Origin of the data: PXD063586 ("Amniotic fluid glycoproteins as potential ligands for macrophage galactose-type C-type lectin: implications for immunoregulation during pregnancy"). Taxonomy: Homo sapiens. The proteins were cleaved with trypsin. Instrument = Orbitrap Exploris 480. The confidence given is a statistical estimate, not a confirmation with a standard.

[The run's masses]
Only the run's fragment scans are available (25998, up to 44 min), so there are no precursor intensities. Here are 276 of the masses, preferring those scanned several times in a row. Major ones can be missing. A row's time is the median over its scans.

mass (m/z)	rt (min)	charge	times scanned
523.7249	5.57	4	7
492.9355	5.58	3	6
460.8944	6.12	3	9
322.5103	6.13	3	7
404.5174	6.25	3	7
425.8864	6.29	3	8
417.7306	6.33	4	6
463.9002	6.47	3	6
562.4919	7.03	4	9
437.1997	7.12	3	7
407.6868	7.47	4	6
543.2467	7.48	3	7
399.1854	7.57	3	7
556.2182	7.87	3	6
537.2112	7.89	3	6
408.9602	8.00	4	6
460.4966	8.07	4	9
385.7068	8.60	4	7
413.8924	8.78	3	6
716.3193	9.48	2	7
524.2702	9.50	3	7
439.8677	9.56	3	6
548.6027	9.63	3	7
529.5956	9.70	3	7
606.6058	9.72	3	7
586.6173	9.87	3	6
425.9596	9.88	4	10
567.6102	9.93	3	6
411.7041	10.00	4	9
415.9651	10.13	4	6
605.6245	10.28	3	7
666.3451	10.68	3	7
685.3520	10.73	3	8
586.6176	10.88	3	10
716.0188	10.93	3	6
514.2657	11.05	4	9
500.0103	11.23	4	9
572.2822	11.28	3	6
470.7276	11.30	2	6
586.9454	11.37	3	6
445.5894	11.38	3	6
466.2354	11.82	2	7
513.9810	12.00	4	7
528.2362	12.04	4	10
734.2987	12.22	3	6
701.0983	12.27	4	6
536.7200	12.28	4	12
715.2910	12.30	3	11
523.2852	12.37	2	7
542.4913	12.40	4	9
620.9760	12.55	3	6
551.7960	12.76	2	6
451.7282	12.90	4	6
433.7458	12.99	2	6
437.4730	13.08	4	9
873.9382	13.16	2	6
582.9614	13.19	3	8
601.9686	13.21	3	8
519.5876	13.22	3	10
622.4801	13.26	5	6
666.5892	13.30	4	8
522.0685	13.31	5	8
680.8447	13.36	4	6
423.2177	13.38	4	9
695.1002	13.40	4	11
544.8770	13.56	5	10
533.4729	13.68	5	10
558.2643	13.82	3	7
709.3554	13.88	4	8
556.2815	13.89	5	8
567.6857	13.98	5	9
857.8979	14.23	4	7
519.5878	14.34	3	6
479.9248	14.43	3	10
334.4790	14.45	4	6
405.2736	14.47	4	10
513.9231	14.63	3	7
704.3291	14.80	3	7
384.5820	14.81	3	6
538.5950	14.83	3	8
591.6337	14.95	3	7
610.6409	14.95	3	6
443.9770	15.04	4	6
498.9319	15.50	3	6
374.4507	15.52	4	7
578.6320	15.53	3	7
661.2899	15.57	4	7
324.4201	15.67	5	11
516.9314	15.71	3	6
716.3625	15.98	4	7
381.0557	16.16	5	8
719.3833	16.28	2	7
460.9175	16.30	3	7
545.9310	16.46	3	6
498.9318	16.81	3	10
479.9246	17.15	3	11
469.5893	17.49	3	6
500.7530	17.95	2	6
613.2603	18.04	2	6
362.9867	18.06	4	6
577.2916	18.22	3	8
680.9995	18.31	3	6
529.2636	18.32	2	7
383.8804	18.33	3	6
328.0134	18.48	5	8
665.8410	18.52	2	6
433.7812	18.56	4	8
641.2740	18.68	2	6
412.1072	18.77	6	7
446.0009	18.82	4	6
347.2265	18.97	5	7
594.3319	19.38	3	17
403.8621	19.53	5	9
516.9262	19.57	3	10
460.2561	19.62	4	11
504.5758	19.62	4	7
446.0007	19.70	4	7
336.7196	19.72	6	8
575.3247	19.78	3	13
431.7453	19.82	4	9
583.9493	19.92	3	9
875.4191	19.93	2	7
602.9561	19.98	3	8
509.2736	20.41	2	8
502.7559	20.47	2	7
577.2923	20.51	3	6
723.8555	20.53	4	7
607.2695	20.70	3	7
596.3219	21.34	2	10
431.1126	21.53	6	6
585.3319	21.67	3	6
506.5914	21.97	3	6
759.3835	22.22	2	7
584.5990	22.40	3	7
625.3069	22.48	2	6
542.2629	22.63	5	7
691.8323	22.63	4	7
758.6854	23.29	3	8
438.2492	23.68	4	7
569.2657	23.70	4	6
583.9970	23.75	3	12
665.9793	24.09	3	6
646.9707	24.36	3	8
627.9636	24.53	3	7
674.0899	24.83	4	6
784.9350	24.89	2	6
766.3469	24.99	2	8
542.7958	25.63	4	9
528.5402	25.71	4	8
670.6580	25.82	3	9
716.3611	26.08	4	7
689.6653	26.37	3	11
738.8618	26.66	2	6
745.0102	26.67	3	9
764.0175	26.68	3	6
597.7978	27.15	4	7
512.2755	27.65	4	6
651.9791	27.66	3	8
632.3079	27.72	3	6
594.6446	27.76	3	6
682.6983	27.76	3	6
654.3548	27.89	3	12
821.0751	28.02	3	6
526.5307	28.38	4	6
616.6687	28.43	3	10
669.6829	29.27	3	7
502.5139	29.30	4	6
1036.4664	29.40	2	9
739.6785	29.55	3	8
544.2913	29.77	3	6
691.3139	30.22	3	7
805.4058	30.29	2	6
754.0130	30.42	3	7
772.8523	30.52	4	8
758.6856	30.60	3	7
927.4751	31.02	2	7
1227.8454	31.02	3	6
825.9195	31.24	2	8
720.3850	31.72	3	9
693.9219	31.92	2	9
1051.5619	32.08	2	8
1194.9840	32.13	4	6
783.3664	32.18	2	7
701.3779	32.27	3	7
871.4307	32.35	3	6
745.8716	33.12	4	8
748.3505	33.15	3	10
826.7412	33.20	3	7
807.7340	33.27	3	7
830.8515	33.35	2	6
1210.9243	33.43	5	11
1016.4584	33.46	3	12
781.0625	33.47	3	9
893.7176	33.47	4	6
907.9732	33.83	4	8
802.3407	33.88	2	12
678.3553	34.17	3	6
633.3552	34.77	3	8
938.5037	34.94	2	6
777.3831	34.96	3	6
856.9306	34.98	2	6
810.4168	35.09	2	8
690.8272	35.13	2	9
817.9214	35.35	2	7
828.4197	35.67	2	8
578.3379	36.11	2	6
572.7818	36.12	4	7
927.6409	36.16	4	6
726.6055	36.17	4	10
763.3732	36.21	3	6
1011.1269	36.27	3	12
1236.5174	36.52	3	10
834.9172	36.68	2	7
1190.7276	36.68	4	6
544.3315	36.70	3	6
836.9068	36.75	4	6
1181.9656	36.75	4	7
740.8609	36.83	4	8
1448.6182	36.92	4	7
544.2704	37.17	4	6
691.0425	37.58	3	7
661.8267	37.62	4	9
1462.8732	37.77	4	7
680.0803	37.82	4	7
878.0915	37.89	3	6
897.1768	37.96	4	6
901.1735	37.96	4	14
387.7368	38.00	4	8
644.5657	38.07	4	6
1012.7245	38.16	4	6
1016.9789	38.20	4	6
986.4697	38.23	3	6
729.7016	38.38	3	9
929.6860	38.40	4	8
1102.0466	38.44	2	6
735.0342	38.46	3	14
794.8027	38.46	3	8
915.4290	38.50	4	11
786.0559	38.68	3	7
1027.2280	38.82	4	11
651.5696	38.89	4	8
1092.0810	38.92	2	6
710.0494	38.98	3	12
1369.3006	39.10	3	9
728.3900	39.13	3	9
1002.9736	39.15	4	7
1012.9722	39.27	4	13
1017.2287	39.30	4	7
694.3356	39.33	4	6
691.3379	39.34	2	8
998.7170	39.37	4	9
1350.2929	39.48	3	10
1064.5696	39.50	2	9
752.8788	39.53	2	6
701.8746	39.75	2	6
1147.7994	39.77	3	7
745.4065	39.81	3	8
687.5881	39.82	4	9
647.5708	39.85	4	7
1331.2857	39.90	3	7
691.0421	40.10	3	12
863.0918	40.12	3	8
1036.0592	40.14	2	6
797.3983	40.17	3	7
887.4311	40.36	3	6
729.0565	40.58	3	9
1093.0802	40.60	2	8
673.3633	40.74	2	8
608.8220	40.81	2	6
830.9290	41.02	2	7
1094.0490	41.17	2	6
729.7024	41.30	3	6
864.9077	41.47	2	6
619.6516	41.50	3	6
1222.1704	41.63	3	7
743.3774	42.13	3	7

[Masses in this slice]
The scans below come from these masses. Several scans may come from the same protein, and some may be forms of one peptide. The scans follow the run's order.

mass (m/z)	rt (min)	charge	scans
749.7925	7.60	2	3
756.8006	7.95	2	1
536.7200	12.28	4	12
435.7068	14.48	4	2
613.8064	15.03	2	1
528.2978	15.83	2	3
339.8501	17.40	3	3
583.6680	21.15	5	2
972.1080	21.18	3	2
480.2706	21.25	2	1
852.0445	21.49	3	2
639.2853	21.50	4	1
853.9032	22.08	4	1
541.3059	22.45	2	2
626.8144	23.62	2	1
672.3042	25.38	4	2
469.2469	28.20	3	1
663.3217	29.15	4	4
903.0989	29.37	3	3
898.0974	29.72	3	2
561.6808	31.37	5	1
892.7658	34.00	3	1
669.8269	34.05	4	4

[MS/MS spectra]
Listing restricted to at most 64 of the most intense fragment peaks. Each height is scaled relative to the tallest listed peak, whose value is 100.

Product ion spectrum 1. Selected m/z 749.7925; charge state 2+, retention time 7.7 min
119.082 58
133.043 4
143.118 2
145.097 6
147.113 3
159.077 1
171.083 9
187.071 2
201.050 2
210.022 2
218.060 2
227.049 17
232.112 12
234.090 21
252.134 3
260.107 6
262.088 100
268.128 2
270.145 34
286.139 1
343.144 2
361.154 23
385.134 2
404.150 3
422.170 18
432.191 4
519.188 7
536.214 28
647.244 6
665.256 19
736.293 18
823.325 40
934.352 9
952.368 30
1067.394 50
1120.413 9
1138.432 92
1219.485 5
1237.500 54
Interpretation: TC(+57.02)VADESAENC(+57.02)DK
Confidence: 99%
Interpreted peaks:
133.043 → immonium C(cam)
147.113 → y1
159.077 → int. SA
187.071 → int. AD
232.112 → int. C(+57.02)V-CO
234.090 → a2
260.107 → int. C(+57.02)V
262.088 → b2
286.139 → int. VAD
343.144 → b3-H2O
361.154 → b3
422.170 → y3
432.191 → b4
519.188 → y4-NH3
536.214 → y4
647.244 → y5-H2O
665.256 → y5
736.293 → y6
823.325 → y7
934.352 → y8-H2O
952.368 → y8
1067.394 → y9
1120.413 → y10-H2O
1138.432 → y10
1219.485 → y11-H2O
1237.500 → y11

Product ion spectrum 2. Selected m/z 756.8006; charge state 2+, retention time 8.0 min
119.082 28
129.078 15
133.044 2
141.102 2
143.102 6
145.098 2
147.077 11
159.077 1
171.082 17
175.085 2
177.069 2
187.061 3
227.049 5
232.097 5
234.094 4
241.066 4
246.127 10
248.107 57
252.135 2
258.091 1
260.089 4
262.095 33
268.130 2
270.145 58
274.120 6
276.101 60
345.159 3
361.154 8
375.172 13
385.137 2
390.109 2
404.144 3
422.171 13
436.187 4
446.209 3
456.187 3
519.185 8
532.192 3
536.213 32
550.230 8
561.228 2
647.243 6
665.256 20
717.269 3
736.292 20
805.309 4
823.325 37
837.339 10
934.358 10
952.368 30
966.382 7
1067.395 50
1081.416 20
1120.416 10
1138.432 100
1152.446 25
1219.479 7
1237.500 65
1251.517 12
Compared with scan 1, the neutral mass is about 14.02 Da heavier. Shared peaks include that scan's y4, y5, y6, y7, y8, y9, y10 and y11. Shifted by that mass: that scan's b2 to 276.101, b3 to 375.172, b4 to 446.209.
Interpretation: TC(+71.04)VADESAENC(+57.02)DK
Confidence: 75%
Interpreted peaks:
133.044 → immonium C(cam)
159.077 → int. SA
246.127 → int. C(+71.04)V-CO
248.107 → a2
258.091 → b2-H2O
274.120 → int. C(+71.04)V
276.101 → b2
345.159 → int. C(+71.04)VA
375.172 → b3
390.109 → int. NC(+57.02)D
422.171 → y3
446.209 → b4
519.185 → y4-NH3
536.213 → y4
561.228 → b5
647.243 → y5-H2O
665.256 → y5
736.292 → y6
805.309 → y7-H2O
823.325 → y7
934.358 → y8-H2O
952.368 → y8
1067.395 → y9
1120.416 → y10-H2O
1138.432 → y10
1219.479 → y11-H2O
1237.500 → y11

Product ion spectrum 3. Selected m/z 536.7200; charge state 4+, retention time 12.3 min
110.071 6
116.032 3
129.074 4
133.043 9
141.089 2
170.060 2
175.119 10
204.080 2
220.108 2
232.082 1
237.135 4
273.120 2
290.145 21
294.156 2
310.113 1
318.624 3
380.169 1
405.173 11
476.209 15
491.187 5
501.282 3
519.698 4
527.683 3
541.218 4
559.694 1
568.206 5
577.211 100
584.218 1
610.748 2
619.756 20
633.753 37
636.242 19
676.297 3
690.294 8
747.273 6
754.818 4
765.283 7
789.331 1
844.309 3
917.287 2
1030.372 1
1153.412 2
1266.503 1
Interpretation: VHTE(+57.02)C(+57.02)C(+57.02)HGDLLEC(+57.02)ADDR
Confidence: 25%
Also possible: (+57.02)-VHTEC(+57.02)C(+57.02)HGDLLEC(+57.02)ADDR 25%; VHTEC(+57.02)C(+57.02)H(+57.02)GDLLEC(+57.02)ADDR 10%; VH(+57.02)TEC(+57.02)C(+57.02)HGDLLEC(+57.02)ADDR 10%
Interpreted peaks (top candidate):
110.071 → immonium H
133.043 → immonium C(cam)
175.119 → y1
237.135 → b2
273.120 → y2-NH3
290.145 → y2
310.113 → y5-NH3++
318.624 → y5++
405.173 → y3
476.209 → y4
491.187 → b7++
519.698 → b8++
568.206 → b9-H2O++
577.211 → b9++
633.753 → b10++
636.242 → y5
690.294 → b11++
747.273 → y6-H2O
754.818 → b12++
765.283 → y6
844.309 → b6
1153.412 → b9
1266.503 → b10

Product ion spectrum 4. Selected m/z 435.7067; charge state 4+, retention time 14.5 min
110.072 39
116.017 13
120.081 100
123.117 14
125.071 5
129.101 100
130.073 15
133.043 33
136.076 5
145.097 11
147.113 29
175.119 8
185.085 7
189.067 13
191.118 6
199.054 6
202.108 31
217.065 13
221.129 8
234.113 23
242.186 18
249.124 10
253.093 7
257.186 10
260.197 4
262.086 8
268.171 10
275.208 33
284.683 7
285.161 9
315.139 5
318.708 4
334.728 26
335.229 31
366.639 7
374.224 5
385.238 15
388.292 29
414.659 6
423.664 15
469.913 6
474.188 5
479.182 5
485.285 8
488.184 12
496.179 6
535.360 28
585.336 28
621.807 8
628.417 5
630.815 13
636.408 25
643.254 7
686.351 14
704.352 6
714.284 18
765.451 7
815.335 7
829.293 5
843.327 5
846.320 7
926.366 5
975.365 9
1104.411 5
Interpretation: C(+57.02)TAFHDNEETFLKK
Confidence: 99%
Interpreted peaks:
110.072 → immonium H
120.081 → immonium F
129.101 → y1-H2O
133.043 → a1
147.113 → y1
221.129 → int. TF-CO
242.186 → int. LK
249.124 → int. TF
253.093 → int. HD
262.086 → b2
275.208 → y2
318.708 → y5++
366.639 → b6++
374.224 → y6-H2O++
388.292 → y3
414.659 → b7-H2O++
423.664 → b7++
479.182 → b8-H2O++
488.184 → b8++
496.179 → int. HDNE
535.360 → y4
621.807 → y10-H2O++
630.815 → y10++
636.408 → y5
704.352 → y11++
765.451 → y6
829.293 → b7-NH3
846.320 → b7
975.365 → b8
1104.411 → b9

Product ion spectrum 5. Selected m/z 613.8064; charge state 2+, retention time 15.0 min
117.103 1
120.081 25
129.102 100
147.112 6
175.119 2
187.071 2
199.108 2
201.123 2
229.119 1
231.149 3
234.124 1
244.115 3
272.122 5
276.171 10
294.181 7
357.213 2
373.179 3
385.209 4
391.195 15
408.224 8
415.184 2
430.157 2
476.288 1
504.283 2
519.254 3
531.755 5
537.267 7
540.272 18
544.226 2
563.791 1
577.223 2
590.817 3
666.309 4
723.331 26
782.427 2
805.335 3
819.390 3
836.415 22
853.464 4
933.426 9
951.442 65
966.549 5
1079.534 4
Interpretation: FKDLGEENFK
Confidence: 99%
Interpreted peaks:
120.081 → immonium F
129.102 → y1-H2O
147.112 → y1
187.071 → int. GE
201.123 → int. DL-CO
229.119 → int. DL
276.171 → b2
294.181 → y2
357.213 → int. KDL
391.195 → b3
408.224 → y3
415.184 → int. DLGE
430.157 → int. GEEN
476.288 → a4
504.283 → b4
519.254 → y4-H2O
537.267 → y4
540.272 → y9++
666.309 → y5
723.331 → y6
819.390 → b7
836.415 → y7
933.426 → b8
951.442 → y8
1079.534 → y9

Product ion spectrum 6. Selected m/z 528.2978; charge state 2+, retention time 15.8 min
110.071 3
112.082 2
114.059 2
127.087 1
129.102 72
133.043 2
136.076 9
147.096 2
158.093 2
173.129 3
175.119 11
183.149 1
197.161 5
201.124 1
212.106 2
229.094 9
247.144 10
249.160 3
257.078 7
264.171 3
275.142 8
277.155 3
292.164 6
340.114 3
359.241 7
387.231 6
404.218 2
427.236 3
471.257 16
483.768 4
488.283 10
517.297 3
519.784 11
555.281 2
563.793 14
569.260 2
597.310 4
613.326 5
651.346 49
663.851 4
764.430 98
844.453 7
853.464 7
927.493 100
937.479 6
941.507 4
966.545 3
Interpretation: KYLYEIAR
Confidence: 99%
Interpreted peaks:
136.076 → immonium Y
158.093 → y1-NH3
175.119 → y1
249.160 → int. YL-CO
264.171 → a2
275.142 → b2-NH3
277.155 → int. YL
292.164 → b2
359.241 → y3
471.257 → y4-NH3
488.283 → y4
519.784 → prec-NH3++
569.260 → int. YLYE
651.346 → y5
764.430 → y6
927.493 → y7

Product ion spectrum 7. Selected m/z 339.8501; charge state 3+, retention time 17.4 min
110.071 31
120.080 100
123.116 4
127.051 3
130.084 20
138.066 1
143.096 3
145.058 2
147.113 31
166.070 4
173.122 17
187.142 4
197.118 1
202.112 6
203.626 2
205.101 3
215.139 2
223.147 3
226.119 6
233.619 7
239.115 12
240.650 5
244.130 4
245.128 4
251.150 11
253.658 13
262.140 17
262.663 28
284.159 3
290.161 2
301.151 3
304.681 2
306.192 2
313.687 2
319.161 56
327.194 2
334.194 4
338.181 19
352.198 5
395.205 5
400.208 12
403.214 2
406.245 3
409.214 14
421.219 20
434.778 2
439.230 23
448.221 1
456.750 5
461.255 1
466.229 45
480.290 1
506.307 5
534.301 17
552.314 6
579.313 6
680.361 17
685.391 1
Interpretation: SLHTLFGDK
Confidence: 99%
Interpreted peaks:
110.071 → immonium H
120.080 → immonium F
130.084 → y1-NH3
147.113 → y1
187.142 → int. TL-CO
215.139 → int. TL
233.619 → y4++
239.115 → int. HT
244.130 → y2-H2O
251.150 → int. LH
262.140 → y2
290.161 → y5++
301.151 → y3-H2O
319.161 → y3
338.181 → b3
352.198 → int. LHT
400.208 → y7-H2O++
409.214 → y7++
421.219 → b4-H2O
439.230 → b4
448.221 → y4-H2O
456.750 → y8-H2O++
466.229 → y4
534.301 → b5-H2O
552.314 → b5
579.313 → y5
680.361 → y6

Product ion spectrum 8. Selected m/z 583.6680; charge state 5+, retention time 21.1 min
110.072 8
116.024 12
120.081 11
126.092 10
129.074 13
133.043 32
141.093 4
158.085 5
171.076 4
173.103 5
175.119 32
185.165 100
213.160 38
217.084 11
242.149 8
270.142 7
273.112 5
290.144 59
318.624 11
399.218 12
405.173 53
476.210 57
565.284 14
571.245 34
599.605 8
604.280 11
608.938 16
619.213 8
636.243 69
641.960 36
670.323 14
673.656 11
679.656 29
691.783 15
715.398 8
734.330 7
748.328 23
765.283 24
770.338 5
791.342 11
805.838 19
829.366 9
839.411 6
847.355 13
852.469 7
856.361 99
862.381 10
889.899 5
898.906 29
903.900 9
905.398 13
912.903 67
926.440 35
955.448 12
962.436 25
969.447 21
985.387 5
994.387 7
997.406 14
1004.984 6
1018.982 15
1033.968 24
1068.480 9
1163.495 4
Interpretation: LVTDLTK(+57.02)VHTEC(+57.02)C(+57.02)HGDLLEC(+57.02)ADDR
Confidence: 40%
Also possible: LVTDLTKVHTEC(+57.02)C(+57.02)H(+57.02)GDLLEC(+57.02)ADDR 10%; LVTDLTKVH(+57.02)TEC(+57.02)C(+57.02)HGDLLEC(+57.02)ADDR 10%; LVTD(+57.02)LTKVHTEC(+57.02)C(+57.02)HGDLLEC(+57.02)ADDR 5%
Interpreted peaks (top candidate):
110.072 → immonium H
133.043 → immonium C(cam)
175.119 → y1
185.165 → a2
213.160 → b2
217.084 → int. TD
290.144 → y2
318.624 → y5++
405.173 → y3
476.210 → y4
619.213 → y5-NH3
636.243 → y5
641.960 → b16+++
679.656 → b17+++
765.283 → y6
829.366 → y20+++
962.436 → b16++
985.387 → y16-H2O++
994.387 → y16++
1018.982 → b17++
1163.495 → y10

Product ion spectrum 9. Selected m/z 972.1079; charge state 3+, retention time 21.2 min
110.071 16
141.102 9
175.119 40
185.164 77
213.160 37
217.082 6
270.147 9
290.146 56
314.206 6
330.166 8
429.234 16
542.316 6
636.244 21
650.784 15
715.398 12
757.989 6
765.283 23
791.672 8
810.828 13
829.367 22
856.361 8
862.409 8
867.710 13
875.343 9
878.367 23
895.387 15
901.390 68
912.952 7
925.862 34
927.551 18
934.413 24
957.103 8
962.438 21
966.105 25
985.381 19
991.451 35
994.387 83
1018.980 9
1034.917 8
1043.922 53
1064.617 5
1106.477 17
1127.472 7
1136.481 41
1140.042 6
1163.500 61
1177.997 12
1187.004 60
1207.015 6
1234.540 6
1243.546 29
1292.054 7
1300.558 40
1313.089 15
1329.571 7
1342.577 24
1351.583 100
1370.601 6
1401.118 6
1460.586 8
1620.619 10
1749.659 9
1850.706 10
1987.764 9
Interpretation: LVTDLTK(+57.02)VHTEC(+57.02)C(+57.02)HGDLLEC(+57.02)ADDR
Confidence: 90%
Interpreted peaks:
110.071 → immonium H
175.119 → y1
185.164 → a2
213.160 → b2
217.082 → int. TD
290.146 → y2
314.206 → b3
330.166 → int. TDL
429.234 → b4
542.316 → b5
636.244 → y5
650.784 → y11++
765.283 → y6
867.710 → y21+++
875.343 → y14++
878.367 → y7
901.390 → y22+++
925.862 → y15++
927.551 → b8
934.413 → y23+++
962.438 → b16++
966.105 → prec-H2O+++
985.381 → y16-H2O++
991.451 → y8
994.387 → y16++
1018.980 → b17++
1034.917 → y17-H2O++
1043.922 → y17++
1064.617 → b9
1106.477 → y9
1127.472 → y18-H2O++
1136.481 → y18++
1140.042 → b19++
1163.500 → y10
1177.997 → y19-H2O++
1187.004 → y19++
1234.540 → y20-H2O++
1243.546 → y20++
1292.054 → y21-H2O++
1300.558 → y11
1313.089 → b22++
1342.577 → y22-H2O++
1351.583 → y22++
1370.601 → b23++
1401.118 → y23++
1460.586 → y12
1620.619 → y13
1749.659 → y14
1850.706 → y15
1987.764 → y16

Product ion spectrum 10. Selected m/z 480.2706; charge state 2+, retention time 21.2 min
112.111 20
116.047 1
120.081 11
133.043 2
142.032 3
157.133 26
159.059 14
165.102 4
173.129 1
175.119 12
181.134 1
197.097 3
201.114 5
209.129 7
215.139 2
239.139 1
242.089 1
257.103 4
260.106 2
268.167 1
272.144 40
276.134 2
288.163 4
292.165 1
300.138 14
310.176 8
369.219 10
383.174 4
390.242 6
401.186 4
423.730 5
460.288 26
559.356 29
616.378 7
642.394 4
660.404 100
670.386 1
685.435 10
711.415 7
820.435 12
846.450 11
Interpretation: (+26.02)-LC(+57.02)TVATLR
Confidence: 85%
Interpreted peaks:
112.111 → a1
133.043 → immonium C(cam)
175.119 → y1
215.139 → int. TL
272.144 → a2
300.138 → b2
383.174 → b3-H2O
401.186 → b3
460.288 → y4
559.356 → y5
642.394 → y6-H2O
660.404 → y6
820.435 → y7

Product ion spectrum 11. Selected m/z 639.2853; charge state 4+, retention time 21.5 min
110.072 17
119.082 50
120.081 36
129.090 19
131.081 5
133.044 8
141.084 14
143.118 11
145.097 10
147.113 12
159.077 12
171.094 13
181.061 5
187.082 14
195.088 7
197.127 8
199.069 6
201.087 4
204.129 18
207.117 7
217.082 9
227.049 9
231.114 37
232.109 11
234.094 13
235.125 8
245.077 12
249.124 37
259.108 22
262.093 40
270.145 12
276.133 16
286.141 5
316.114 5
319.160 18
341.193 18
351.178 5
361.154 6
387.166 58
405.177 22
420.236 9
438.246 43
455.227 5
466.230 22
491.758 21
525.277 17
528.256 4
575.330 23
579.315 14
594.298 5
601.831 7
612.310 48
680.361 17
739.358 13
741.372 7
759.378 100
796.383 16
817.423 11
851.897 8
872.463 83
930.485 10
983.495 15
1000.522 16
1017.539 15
Against scan 7, this peptide measures about 1536.58 Da heavier. Recurring here: scan 7's y1, y3, y4, y5 and y6.
Interpretation: TC(+57.02)VADESAENC(+57.02)DK(+57.02)SLHTLFGDK
Confidence: 70%
Interpreted peaks:
110.072 → immonium H
120.081 → immonium F
133.044 → immonium C(cam)
147.113 → y1
234.094 → a2
286.141 → int. VAD
316.114 → int. ADE
319.160 → y3
361.154 → b3
466.230 → y4
579.315 → y5
601.831 → y10++
680.361 → y6
739.358 → y12++
796.383 → y13++
817.423 → y7
851.897 → y14-H2O++
1017.539 → y9

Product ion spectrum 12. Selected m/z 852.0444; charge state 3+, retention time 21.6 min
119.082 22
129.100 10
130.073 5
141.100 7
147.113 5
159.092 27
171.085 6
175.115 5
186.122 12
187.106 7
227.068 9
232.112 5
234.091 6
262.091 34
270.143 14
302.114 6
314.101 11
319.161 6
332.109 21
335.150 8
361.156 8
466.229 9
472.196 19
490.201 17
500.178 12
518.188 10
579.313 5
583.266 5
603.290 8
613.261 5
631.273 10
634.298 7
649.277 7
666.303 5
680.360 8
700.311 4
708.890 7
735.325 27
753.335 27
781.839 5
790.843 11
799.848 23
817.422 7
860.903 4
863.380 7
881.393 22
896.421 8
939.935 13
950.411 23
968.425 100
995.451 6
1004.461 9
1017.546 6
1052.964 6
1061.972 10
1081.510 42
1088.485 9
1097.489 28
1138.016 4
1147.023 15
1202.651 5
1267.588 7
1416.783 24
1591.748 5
Against scan 1, this peptide measures about 1055.54 Da heavier. The peaks in common include that scan's b3 and y1. Shifted by that mass: scan 1's y4 to 1591.748 (y13 here).
Interpretation: TC(+57.02)VADESAENC(+57.02)DK(+57.02)SLHTLFGDK
Confidence: 85%
Interpreted peaks:
147.113 → y1
234.091 → a2
319.161 → y3
332.109 → int. DES
361.156 → b3
466.229 → y4
579.313 → y5
680.360 → y6
817.422 → y7
860.903 → y14++
896.421 → y15++
939.935 → y16++
995.451 → y17-H2O++
1004.461 → y17++
1017.546 → y9
1052.964 → y18-H2O++
1061.972 → y18++
1088.485 → y19-H2O++
1097.489 → y19++
1138.016 → y20-H2O++
1147.023 → y20++
1202.651 → y10
1591.748 → y13

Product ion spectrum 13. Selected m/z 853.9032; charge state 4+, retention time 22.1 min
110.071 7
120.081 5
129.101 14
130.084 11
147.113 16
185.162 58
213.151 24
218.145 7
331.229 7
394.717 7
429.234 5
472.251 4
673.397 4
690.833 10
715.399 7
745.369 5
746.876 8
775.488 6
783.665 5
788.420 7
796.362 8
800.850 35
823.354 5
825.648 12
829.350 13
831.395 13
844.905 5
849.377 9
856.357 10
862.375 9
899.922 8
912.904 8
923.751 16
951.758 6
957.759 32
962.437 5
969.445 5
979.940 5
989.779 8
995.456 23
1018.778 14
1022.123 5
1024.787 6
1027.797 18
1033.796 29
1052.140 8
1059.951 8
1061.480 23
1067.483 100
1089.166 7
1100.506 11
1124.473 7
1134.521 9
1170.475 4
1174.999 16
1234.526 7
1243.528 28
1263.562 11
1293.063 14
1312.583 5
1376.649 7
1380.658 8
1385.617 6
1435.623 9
Relative to scan 9, this peptide measures about 498.28 Da heavier. Shared peaks include scan 9's b4 and b16++. Moved by the same mass: that scan's y1 to 673.397 (y6 here), y2 to 788.420 (y7 here), y5 to 1134.521 (y10 here), y6 to 1263.562 (y11 here), y7 to 1376.649 (y12 here).
Interpretation: LVTDLTK(+57.02)VHTEC(+57.02)C(+57.02)HGDLLEC(+57.02)ADDRADLAK
Confidence: 85%
Interpreted peaks:
110.071 → immonium H
129.101 → y1-H2O
130.084 → y1-NH3
147.113 → y1
185.162 → a2
331.229 → y3
394.717 → y7++
429.234 → b4
673.397 → y6
745.369 → y13++
783.665 → y20+++
788.420 → y7
829.350 → y21+++
831.395 → y15++
862.375 → y22+++
899.922 → y16++
957.759 → y24+++
962.437 → b16++
979.940 → y17++
989.779 → b25+++
995.456 → y25+++
1033.796 → y26+++
1059.951 → y18++
1067.483 → y27+++
1100.506 → y28+++
1124.473 → y19++
1134.521 → y10
1174.999 → y20++
1234.526 → y21-H2O++
1243.528 → y21++
1263.562 → y11
1293.063 → y22++
1376.649 → y12
1385.617 → y23++

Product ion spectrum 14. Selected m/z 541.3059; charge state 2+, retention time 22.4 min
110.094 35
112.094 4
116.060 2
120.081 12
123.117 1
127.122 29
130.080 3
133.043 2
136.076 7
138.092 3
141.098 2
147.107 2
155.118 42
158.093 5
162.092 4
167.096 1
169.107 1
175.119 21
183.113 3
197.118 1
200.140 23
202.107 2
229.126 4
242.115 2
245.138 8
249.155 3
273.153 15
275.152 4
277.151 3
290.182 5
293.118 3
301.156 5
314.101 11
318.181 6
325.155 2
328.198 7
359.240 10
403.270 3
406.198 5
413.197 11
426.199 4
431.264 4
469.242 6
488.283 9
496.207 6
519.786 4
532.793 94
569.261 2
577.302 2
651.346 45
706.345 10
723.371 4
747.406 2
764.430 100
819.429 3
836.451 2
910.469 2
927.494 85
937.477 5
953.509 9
Against scan 6, this peptide measures about 26.02 Da heavier. Shared peaks include that scan's y1, y3, y4, y5, y6 and y7. Shifted by that mass: scan 6's b2 to 318.181.
Interpretation: (+26.02)-KYLYEIAR
Confidence: 90%
Interpreted peaks:
127.122 → a1
136.076 → immonium Y
155.118 → b1
158.093 → y1-NH3
175.119 → y1
301.156 → b2-NH3
318.181 → b2
359.240 → y3
403.270 → a3
406.198 → int. LYE
431.264 → b3
488.283 → y4
532.793 → prec-NH3++
569.261 → int. YLYE
577.302 → b4-NH3
651.346 → y5
706.345 → b5-NH3
723.371 → b5
747.406 → y6-NH3
764.430 → y6
819.429 → b6-NH3
836.451 → b6
910.469 → y7-NH3
927.494 → y7

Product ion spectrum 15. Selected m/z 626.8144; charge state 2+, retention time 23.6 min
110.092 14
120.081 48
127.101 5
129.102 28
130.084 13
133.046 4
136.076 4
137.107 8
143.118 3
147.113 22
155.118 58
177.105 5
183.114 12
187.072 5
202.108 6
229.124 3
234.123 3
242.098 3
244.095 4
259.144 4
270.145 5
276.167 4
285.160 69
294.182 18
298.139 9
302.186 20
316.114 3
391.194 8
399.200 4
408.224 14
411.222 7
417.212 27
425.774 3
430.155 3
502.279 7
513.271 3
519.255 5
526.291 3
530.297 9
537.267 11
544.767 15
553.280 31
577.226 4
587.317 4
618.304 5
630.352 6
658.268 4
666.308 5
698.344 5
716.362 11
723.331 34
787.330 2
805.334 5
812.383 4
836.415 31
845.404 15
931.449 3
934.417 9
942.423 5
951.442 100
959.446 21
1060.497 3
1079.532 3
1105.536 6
Compared with scan 5, this peptide measures about 26.02 Da heavier. Shared peaks include scan 5's y2, y3, y4, y5, y6, y7, y8 and y9. Shifted by that mass: scan 5's b2 to 302.186, b3 to 417.212, b4 to 530.297, b7 to 845.404, b8 to 959.446.
Interpretation: (+26.02)-FKDLGEENFK
Confidence: 85%
Interpreted peaks:
120.081 → immonium F
129.102 → y1-H2O
130.084 → y1-NH3
147.113 → y1
187.072 → int. GE
244.095 → int. EN
285.160 → b2-NH3
294.182 → y2
302.186 → b2
316.114 → int. GEE
391.194 → y3-NH3
399.200 → b3-H2O
408.224 → y3
417.212 → b3
430.155 → int. GEEN
513.271 → b4-NH3
519.255 → y4-H2O
530.297 → b4
537.267 → y4
587.317 → b5
618.304 → prec-NH3++
666.308 → y5
698.344 → b6-H2O
716.362 → b6
723.331 → y6
836.415 → y7
845.404 → b7
931.449 → a8
934.417 → y8-NH3
942.423 → b8-NH3
951.442 → y8
959.446 → b8
1079.532 → y9

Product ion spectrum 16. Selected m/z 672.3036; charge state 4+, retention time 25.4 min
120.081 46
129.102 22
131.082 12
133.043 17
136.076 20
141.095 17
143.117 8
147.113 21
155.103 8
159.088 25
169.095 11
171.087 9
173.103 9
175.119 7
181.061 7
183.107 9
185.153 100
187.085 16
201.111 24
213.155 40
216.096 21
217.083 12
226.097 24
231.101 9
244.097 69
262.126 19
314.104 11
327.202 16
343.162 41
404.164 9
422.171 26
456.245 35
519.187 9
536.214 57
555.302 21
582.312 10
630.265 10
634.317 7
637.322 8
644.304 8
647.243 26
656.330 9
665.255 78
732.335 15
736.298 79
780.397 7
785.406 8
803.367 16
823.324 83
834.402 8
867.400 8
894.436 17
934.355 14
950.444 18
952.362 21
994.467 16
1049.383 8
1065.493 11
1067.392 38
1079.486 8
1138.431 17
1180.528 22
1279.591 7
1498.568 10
Against scan 1, the neutral mass is about 1187.61 Da heavier. Recurring here: that scan's y3, y4, y5, y6, y7, y8, y9 and y10.
Interpretation: LVNEVTEFAK(+57.02)TC(+57.02)VADESAENC(+57.02)DK
Confidence: 65%
Interpreted peaks:
120.081 → immonium F
129.102 → y1-H2O
133.043 → immonium C(cam)
147.113 → y1
217.083 → int. ES
327.202 → b3
343.162 → int. VNE
404.164 → y3-H2O
422.171 → y3
456.245 → b4
519.187 → y4-NH3
536.214 → y4
647.243 → y5-H2O
665.255 → y5
736.298 → y6
785.406 → b7
823.324 → y7
934.355 → y8-H2O
952.362 → y8
1049.383 → y9-H2O
1067.392 → y9
1138.431 → y10
1498.568 → y13

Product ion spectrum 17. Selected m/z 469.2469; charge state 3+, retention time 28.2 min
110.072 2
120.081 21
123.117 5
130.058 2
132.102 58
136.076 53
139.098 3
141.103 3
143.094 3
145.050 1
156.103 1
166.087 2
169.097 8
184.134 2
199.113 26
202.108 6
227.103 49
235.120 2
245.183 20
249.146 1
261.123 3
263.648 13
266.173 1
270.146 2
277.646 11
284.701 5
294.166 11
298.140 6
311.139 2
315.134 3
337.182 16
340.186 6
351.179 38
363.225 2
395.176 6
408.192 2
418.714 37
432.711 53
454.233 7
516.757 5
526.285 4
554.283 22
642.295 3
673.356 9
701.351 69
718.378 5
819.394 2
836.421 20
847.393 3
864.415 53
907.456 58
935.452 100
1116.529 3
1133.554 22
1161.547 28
Interpretation: RHPYFYAPELL
Confidence: 99%
Interpreted peaks:
110.072 → immonium H
120.081 → immonium F
132.102 → y1
136.076 → immonium Y
141.103 → int. AP-CO
169.097 → int. AP
227.103 → int. PE
235.120 → int. HP
245.183 → y2
261.123 → int. PY
266.173 → a2
277.646 → b4++
294.166 → b2
298.140 → int. APE
311.139 → int. YF
340.186 → int. PEL
351.179 → b5++
363.225 → a3
408.192 → int. PYF
432.711 → b6++
516.757 → b8++
526.285 → a4
554.283 → b4
642.295 → int. PYFYA
673.356 → a5
701.351 → b5
836.421 → a6
847.393 → b6-NH3
864.415 → b6
907.456 → a7
935.452 → b7
1133.554 → a9
1161.547 → b9

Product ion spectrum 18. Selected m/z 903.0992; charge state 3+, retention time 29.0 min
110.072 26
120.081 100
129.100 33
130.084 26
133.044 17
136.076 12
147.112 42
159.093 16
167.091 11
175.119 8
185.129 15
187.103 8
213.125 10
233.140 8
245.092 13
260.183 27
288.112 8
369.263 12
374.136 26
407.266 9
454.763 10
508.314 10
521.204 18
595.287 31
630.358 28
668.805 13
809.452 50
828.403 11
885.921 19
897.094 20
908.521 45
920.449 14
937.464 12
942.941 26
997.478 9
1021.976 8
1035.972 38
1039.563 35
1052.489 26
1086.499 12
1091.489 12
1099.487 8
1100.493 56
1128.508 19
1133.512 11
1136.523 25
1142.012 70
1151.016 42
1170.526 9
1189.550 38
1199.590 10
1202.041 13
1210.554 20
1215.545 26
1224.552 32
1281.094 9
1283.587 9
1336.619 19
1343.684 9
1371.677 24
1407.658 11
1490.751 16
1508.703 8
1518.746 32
Interpretation: LVRPEVDVMC(+57.02)TAFHDNE(+57.02)ETFLK
Confidence: 80%
Also possible: LVRPEVDVMC(+57.02)TAFHDNEE(+57.02)TFLK 10%
Interpreted peaks (top candidate):
110.072 → immonium H
120.081 → immonium F
133.044 → immonium C(cam)
147.112 → y1
369.263 → b3
407.266 → y3
454.763 → b8++
508.314 → y4
809.452 → b7
828.403 → b14++
885.921 → b15++
897.094 → prec-H2O+++
908.521 → b8
937.464 → y7
942.941 → b16++
1035.972 → b17++
1039.563 → b9
1052.489 → y8
1091.489 → b18-H2O++
1100.493 → b18++
1142.012 → b19-H2O++
1151.016 → b19++
1189.550 → y9
1199.590 → b10
1215.545 → b20-H2O++
1224.552 → b20++
1281.094 → b21++
1336.619 → y10
1343.684 → a12
1371.677 → b12
1407.658 → y11
1490.751 → a13
1508.703 → y12
1518.746 → b13

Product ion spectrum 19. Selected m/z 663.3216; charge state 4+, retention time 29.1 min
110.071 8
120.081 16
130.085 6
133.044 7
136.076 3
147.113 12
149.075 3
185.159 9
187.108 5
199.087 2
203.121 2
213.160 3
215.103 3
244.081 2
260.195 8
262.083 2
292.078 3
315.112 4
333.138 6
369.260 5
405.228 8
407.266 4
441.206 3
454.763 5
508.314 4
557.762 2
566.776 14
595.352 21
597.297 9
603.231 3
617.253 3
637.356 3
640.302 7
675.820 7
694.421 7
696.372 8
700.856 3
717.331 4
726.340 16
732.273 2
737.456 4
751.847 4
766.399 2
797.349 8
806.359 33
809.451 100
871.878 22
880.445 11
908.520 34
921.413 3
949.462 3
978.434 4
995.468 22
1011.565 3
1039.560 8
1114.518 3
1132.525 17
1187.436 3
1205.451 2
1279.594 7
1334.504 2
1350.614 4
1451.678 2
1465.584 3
Interpretation: LVRPEVDVMC(+57.02)TAFHDNEETFLK
Confidence: 99%
Interpreted peaks:
110.071 → immonium H
120.081 → immonium F
130.085 → y1-NH3
133.044 → immonium C(cam)
147.113 → y1
187.108 → int. VD-CO
213.160 → b2
215.103 → int. VD
260.195 → y2
292.078 → int. MC(+57.02)
369.260 → b3
405.228 → b7++
407.266 → y3
454.763 → b8++
508.314 → y4
557.762 → y9-H2O++
595.352 → b5
637.356 → y5
640.302 → y10++
675.820 → y11++
694.421 → b6
717.331 → y12-H2O++
726.340 → y12++
766.399 → y6
797.349 → y13-H2O++
806.359 → y13++
809.451 → b7
871.878 → y14++
880.445 → y7
908.520 → b8
921.413 → y15++
978.434 → y8-NH3
995.468 → y8
1011.565 → a9
1039.560 → b9
1114.518 → y9-H2O
1132.525 → y9
1279.594 → y10
1451.678 → y12

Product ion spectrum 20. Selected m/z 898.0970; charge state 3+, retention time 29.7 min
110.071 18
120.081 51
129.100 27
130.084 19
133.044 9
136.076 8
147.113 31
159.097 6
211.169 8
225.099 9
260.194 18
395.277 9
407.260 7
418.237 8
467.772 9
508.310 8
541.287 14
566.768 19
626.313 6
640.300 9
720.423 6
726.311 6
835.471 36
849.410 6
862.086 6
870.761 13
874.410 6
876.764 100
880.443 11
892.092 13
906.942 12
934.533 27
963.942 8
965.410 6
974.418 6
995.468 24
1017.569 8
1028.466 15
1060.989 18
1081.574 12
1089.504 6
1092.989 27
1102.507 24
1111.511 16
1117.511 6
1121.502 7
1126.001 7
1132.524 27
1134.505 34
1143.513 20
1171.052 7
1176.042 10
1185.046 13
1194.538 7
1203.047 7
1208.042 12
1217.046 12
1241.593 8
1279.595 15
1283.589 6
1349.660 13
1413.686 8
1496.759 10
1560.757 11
Against scan 19, the neutral mass is about 42.01 Da heavier. Recurring here: that scan's y1, y2, y4, y7, y8, y9, y10 and y10++. Moved by the same mass: scan 19's b9 to 1081.574.
Interpretation: (+26.02)-LVRPEVDVM(+15.99)C(+57.02)TAFHDNEETFLK
Confidence: 70%
Interpreted peaks:
110.071 → immonium H
120.081 → immonium F
130.084 → y1-NH3
133.044 → immonium C(cam)
147.113 → y1
260.194 → y2
395.277 → b3
418.237 → b7++
467.772 → b8++
508.310 → y4
541.287 → b9++
566.768 → y9++
640.300 → y10++
835.471 → b7
849.410 → b14++
876.764 → prec-CH4SO+++
880.443 → y7
892.092 → prec-H2O+++
934.533 → b8
963.942 → b16++
995.468 → y8
1017.569 → b9-CH4SO
1028.466 → b17++
1081.574 → b9
1092.989 → b18++
1132.524 → y9
1134.505 → b19-H2O++
1143.513 → b19++
1208.042 → b20-H2O++
1217.046 → b20++
1241.593 → b10
1279.595 → y10
1413.686 → b12
1496.759 → b13-CH4SO
1560.757 → b13

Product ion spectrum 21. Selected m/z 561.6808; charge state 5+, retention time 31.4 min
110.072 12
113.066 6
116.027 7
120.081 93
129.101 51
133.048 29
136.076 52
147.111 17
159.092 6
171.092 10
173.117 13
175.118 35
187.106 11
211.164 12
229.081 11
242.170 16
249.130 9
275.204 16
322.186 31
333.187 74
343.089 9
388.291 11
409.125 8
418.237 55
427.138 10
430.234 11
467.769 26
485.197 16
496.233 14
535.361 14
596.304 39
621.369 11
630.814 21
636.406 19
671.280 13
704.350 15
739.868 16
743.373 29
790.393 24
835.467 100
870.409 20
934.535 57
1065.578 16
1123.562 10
Against scan 4, the neutral mass is about 1064.57 Da heavier. Shared peaks include scan 4's y1, y2, y3, y4, y5, y10++ and y11++.
Interpretation: (+26.02)-LVRPEVDVMC(+57.02)TAFHDNEETFLKK
Confidence: 60%
Interpreted peaks:
110.072 → immonium H
120.081 → immonium F
129.101 → y1-H2O
147.111 → y1
275.204 → y2
388.291 → y3
418.237 → b7++
467.769 → b8++
535.361 → y4
621.369 → b5
630.814 → y10++
636.406 → y5
704.350 → y11++
739.868 → y12++
790.393 → y13++
835.467 → b7
870.409 → y14++
934.535 → b8
1065.578 → b9
1123.562 → y9

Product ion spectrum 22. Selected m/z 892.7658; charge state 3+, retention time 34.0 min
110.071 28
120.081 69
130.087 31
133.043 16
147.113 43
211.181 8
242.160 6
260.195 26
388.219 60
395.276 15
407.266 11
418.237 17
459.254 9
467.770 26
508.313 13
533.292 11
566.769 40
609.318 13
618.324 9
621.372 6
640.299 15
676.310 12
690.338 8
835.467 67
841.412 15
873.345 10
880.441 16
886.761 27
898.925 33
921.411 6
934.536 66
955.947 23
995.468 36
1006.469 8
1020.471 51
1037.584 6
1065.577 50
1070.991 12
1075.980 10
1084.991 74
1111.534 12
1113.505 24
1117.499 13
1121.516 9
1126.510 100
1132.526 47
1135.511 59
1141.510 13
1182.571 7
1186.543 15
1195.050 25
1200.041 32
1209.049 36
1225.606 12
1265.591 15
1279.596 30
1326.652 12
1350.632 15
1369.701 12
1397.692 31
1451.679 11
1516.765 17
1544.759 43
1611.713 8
Interpretation: (+26.02)-LVRPEVDVMC(+57.02)TAFHDNEETFLK
Confidence: 35%
Interpreted peaks:
110.071 → immonium H
120.081 → immonium F
130.087 → y1-NH3
133.043 → immonium C(cam)
147.113 → y1
211.181 → a2
260.195 → y2
395.276 → b3
407.266 → y3
418.237 → b7++
459.254 → b8-NH3++
467.770 → b8++
508.313 → y4
533.292 → b9++
566.769 → y9++
621.372 → b5
640.299 → y10++
690.338 → b12-H2O++
835.467 → b7
841.412 → b14++
880.441 → y7
886.761 → prec-H2O+++
898.925 → b15++
921.411 → y15++
934.536 → b8
955.947 → b16++
995.468 → y8
1020.471 → b17++
1037.584 → a9
1065.577 → b9
1075.980 → b18-H2O++
1084.991 → b18++
1126.510 → b19-H2O++
1132.526 → y9
1135.511 → b19++
1141.510 → y19++
1200.041 → b20-H2O++
1209.049 → b20++
1225.606 → b10
1265.591 → b21++
1279.596 → y10
1326.652 → b11
1350.632 → y11
1369.701 → a12
1397.692 → b12
1451.679 → y12
1516.765 → a13
1544.759 → b13
1611.713 → y13

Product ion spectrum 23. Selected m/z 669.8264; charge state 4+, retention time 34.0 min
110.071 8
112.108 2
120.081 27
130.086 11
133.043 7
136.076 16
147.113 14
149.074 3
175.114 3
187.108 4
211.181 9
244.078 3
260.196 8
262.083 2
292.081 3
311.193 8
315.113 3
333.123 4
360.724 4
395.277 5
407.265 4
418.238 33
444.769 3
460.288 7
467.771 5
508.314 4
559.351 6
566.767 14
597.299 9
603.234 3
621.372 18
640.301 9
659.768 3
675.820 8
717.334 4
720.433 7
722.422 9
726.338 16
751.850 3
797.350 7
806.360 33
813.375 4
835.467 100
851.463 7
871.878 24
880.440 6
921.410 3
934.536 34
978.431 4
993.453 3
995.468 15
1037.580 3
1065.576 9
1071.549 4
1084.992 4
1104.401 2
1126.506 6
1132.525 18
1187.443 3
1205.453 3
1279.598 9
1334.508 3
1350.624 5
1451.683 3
Compared with scan 19, the neutral mass is about 26.02 Da heavier. The peaks in common include scan 19's y10, y10++, y11++, y12, y12++, y13++, y14++ and y15++. Moved by the same mass, divided by the ion's charge: scan 19's b3 to 395.277, b5 to 621.372, b7 to 835.467, b7++ to 418.238, b8 to 934.536.
Interpretation: (+26.02)-LVRPEVDVMC(+57.02)TAFHDNEETFLK
Confidence: 85%
Interpreted peaks:
110.071 → immonium H
120.081 → immonium F
130.086 → y1-NH3
133.043 → immonium C(cam)
147.113 → y1
211.181 → a2
260.196 → y2
292.081 → int. MC(+57.02)
311.193 → b5++
315.113 → int. C(+57.02)TA-H2O
333.123 → int. C(+57.02)TA
360.724 → b6++
395.277 → b3
407.265 → y3
418.238 → b7++
467.771 → b8++
508.314 → y4
566.767 → y9++
621.372 → b5
640.301 → y10++
675.820 → y11++
717.334 → y12-H2O++
726.338 → y12++
797.350 → y13-H2O++
806.360 → y13++
813.375 → y20+++
835.467 → b7
871.878 → y14++
880.440 → y7
921.410 → y15++
934.536 → b8
995.468 → y8
1037.580 → a9
1065.576 → b9
1084.992 → b18++
1126.506 → b19-H2O++
1132.525 → y9
1279.598 → y10
1350.624 → y11
1451.683 → y12

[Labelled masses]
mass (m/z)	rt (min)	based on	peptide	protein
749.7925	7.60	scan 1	TC(+57.02)VADESAENC(+57.02)DK	ALB
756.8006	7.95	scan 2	TC(+71.04)VADESAENC(+57.02)DK (uncertain)	ALB, if the peptide is right
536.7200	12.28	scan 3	VHTE(+57.02)C(+57.02)C(+57.02)HGDLLEC(+57.02)ADDR (only a guess)	ALB, if the peptide is right
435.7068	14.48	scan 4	C(+57.02)TAFHDNEETFLKK	ALB
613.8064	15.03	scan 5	FKDLGEENFK	ALB
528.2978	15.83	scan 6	KYLYEIAR	ALB
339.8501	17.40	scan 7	SLHTLFGDK	ALB
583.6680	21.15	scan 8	LVTDLTK(+57.02)VHTEC(+57.02)C(+57.02)HGDLLEC(+57.02)ADDR (only a guess)	ALB, if the peptide is right
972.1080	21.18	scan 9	LVTDLTK(+57.02)VHTEC(+57.02)C(+57.02)HGDLLEC(+57.02)ADDR	ALB
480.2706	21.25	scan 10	(+26.02)-LC(+57.02)TVATLR	ALB
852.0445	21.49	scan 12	TC(+57.02)VADESAENC(+57.02)DK(+57.02)SLHTLFGDK	ALB
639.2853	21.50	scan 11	TC(+57.02)VADESAENC(+57.02)DK(+57.02)SLHTLFGDK (uncertain)	ALB, if the peptide is right
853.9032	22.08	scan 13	LVTDLTK(+57.02)VHTEC(+57.02)C(+57.02)HGDLLEC(+57.02)ADDRADLAK	ALB
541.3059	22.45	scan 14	(+26.02)-KYLYEIAR	ALB
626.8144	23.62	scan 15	(+26.02)-FKDLGEENFK	ALB
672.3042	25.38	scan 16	LVNEVTEFAK(+57.02)TC(+57.02)VADESAENC(+57.02)DK (uncertain)	ALB, if the peptide is right
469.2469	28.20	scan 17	RHPYFYAPELL	ALB
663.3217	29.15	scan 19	LVRPEVDVMC(+57.02)TAFHDNEETFLK	ALB
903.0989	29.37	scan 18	LVRPEVDVMC(+57.02)TAFHDNE(+57.02)ETFLK (site uncertain)	ALB
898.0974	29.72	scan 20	(+26.02)-LVRPEVDVM(+15.99)C(+57.02)TAFHDNEETFLK (uncertain)	ALB, if the peptide is right
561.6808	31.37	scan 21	(+26.02)-LVRPEVDVMC(+57.02)TAFHDNEETFLKK (uncertain)	ALB, if the peptide is right
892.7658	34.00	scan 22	(+26.02)-LVRPEVDVMC(+57.02)TAFHDNEETFLK (only a guess)	ALB, if the peptide is right
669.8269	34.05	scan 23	(+26.02)-LVRPEVDVMC(+57.02)TAFHDNEETFLK	ALB

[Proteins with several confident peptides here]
- Scans 1, 4, 5, 6, 7, 9, 10, 12, 13, 14, 15, 17, 18, 19 and 23: 11 peptides of Albumin (ALB, P02768). These scans cover residues 35-44, 76-105, 139-179 and 258-286 of its 609 residues. Scans 2, 3, 8, 11, 16, 20, 21 and 22 may belong here too.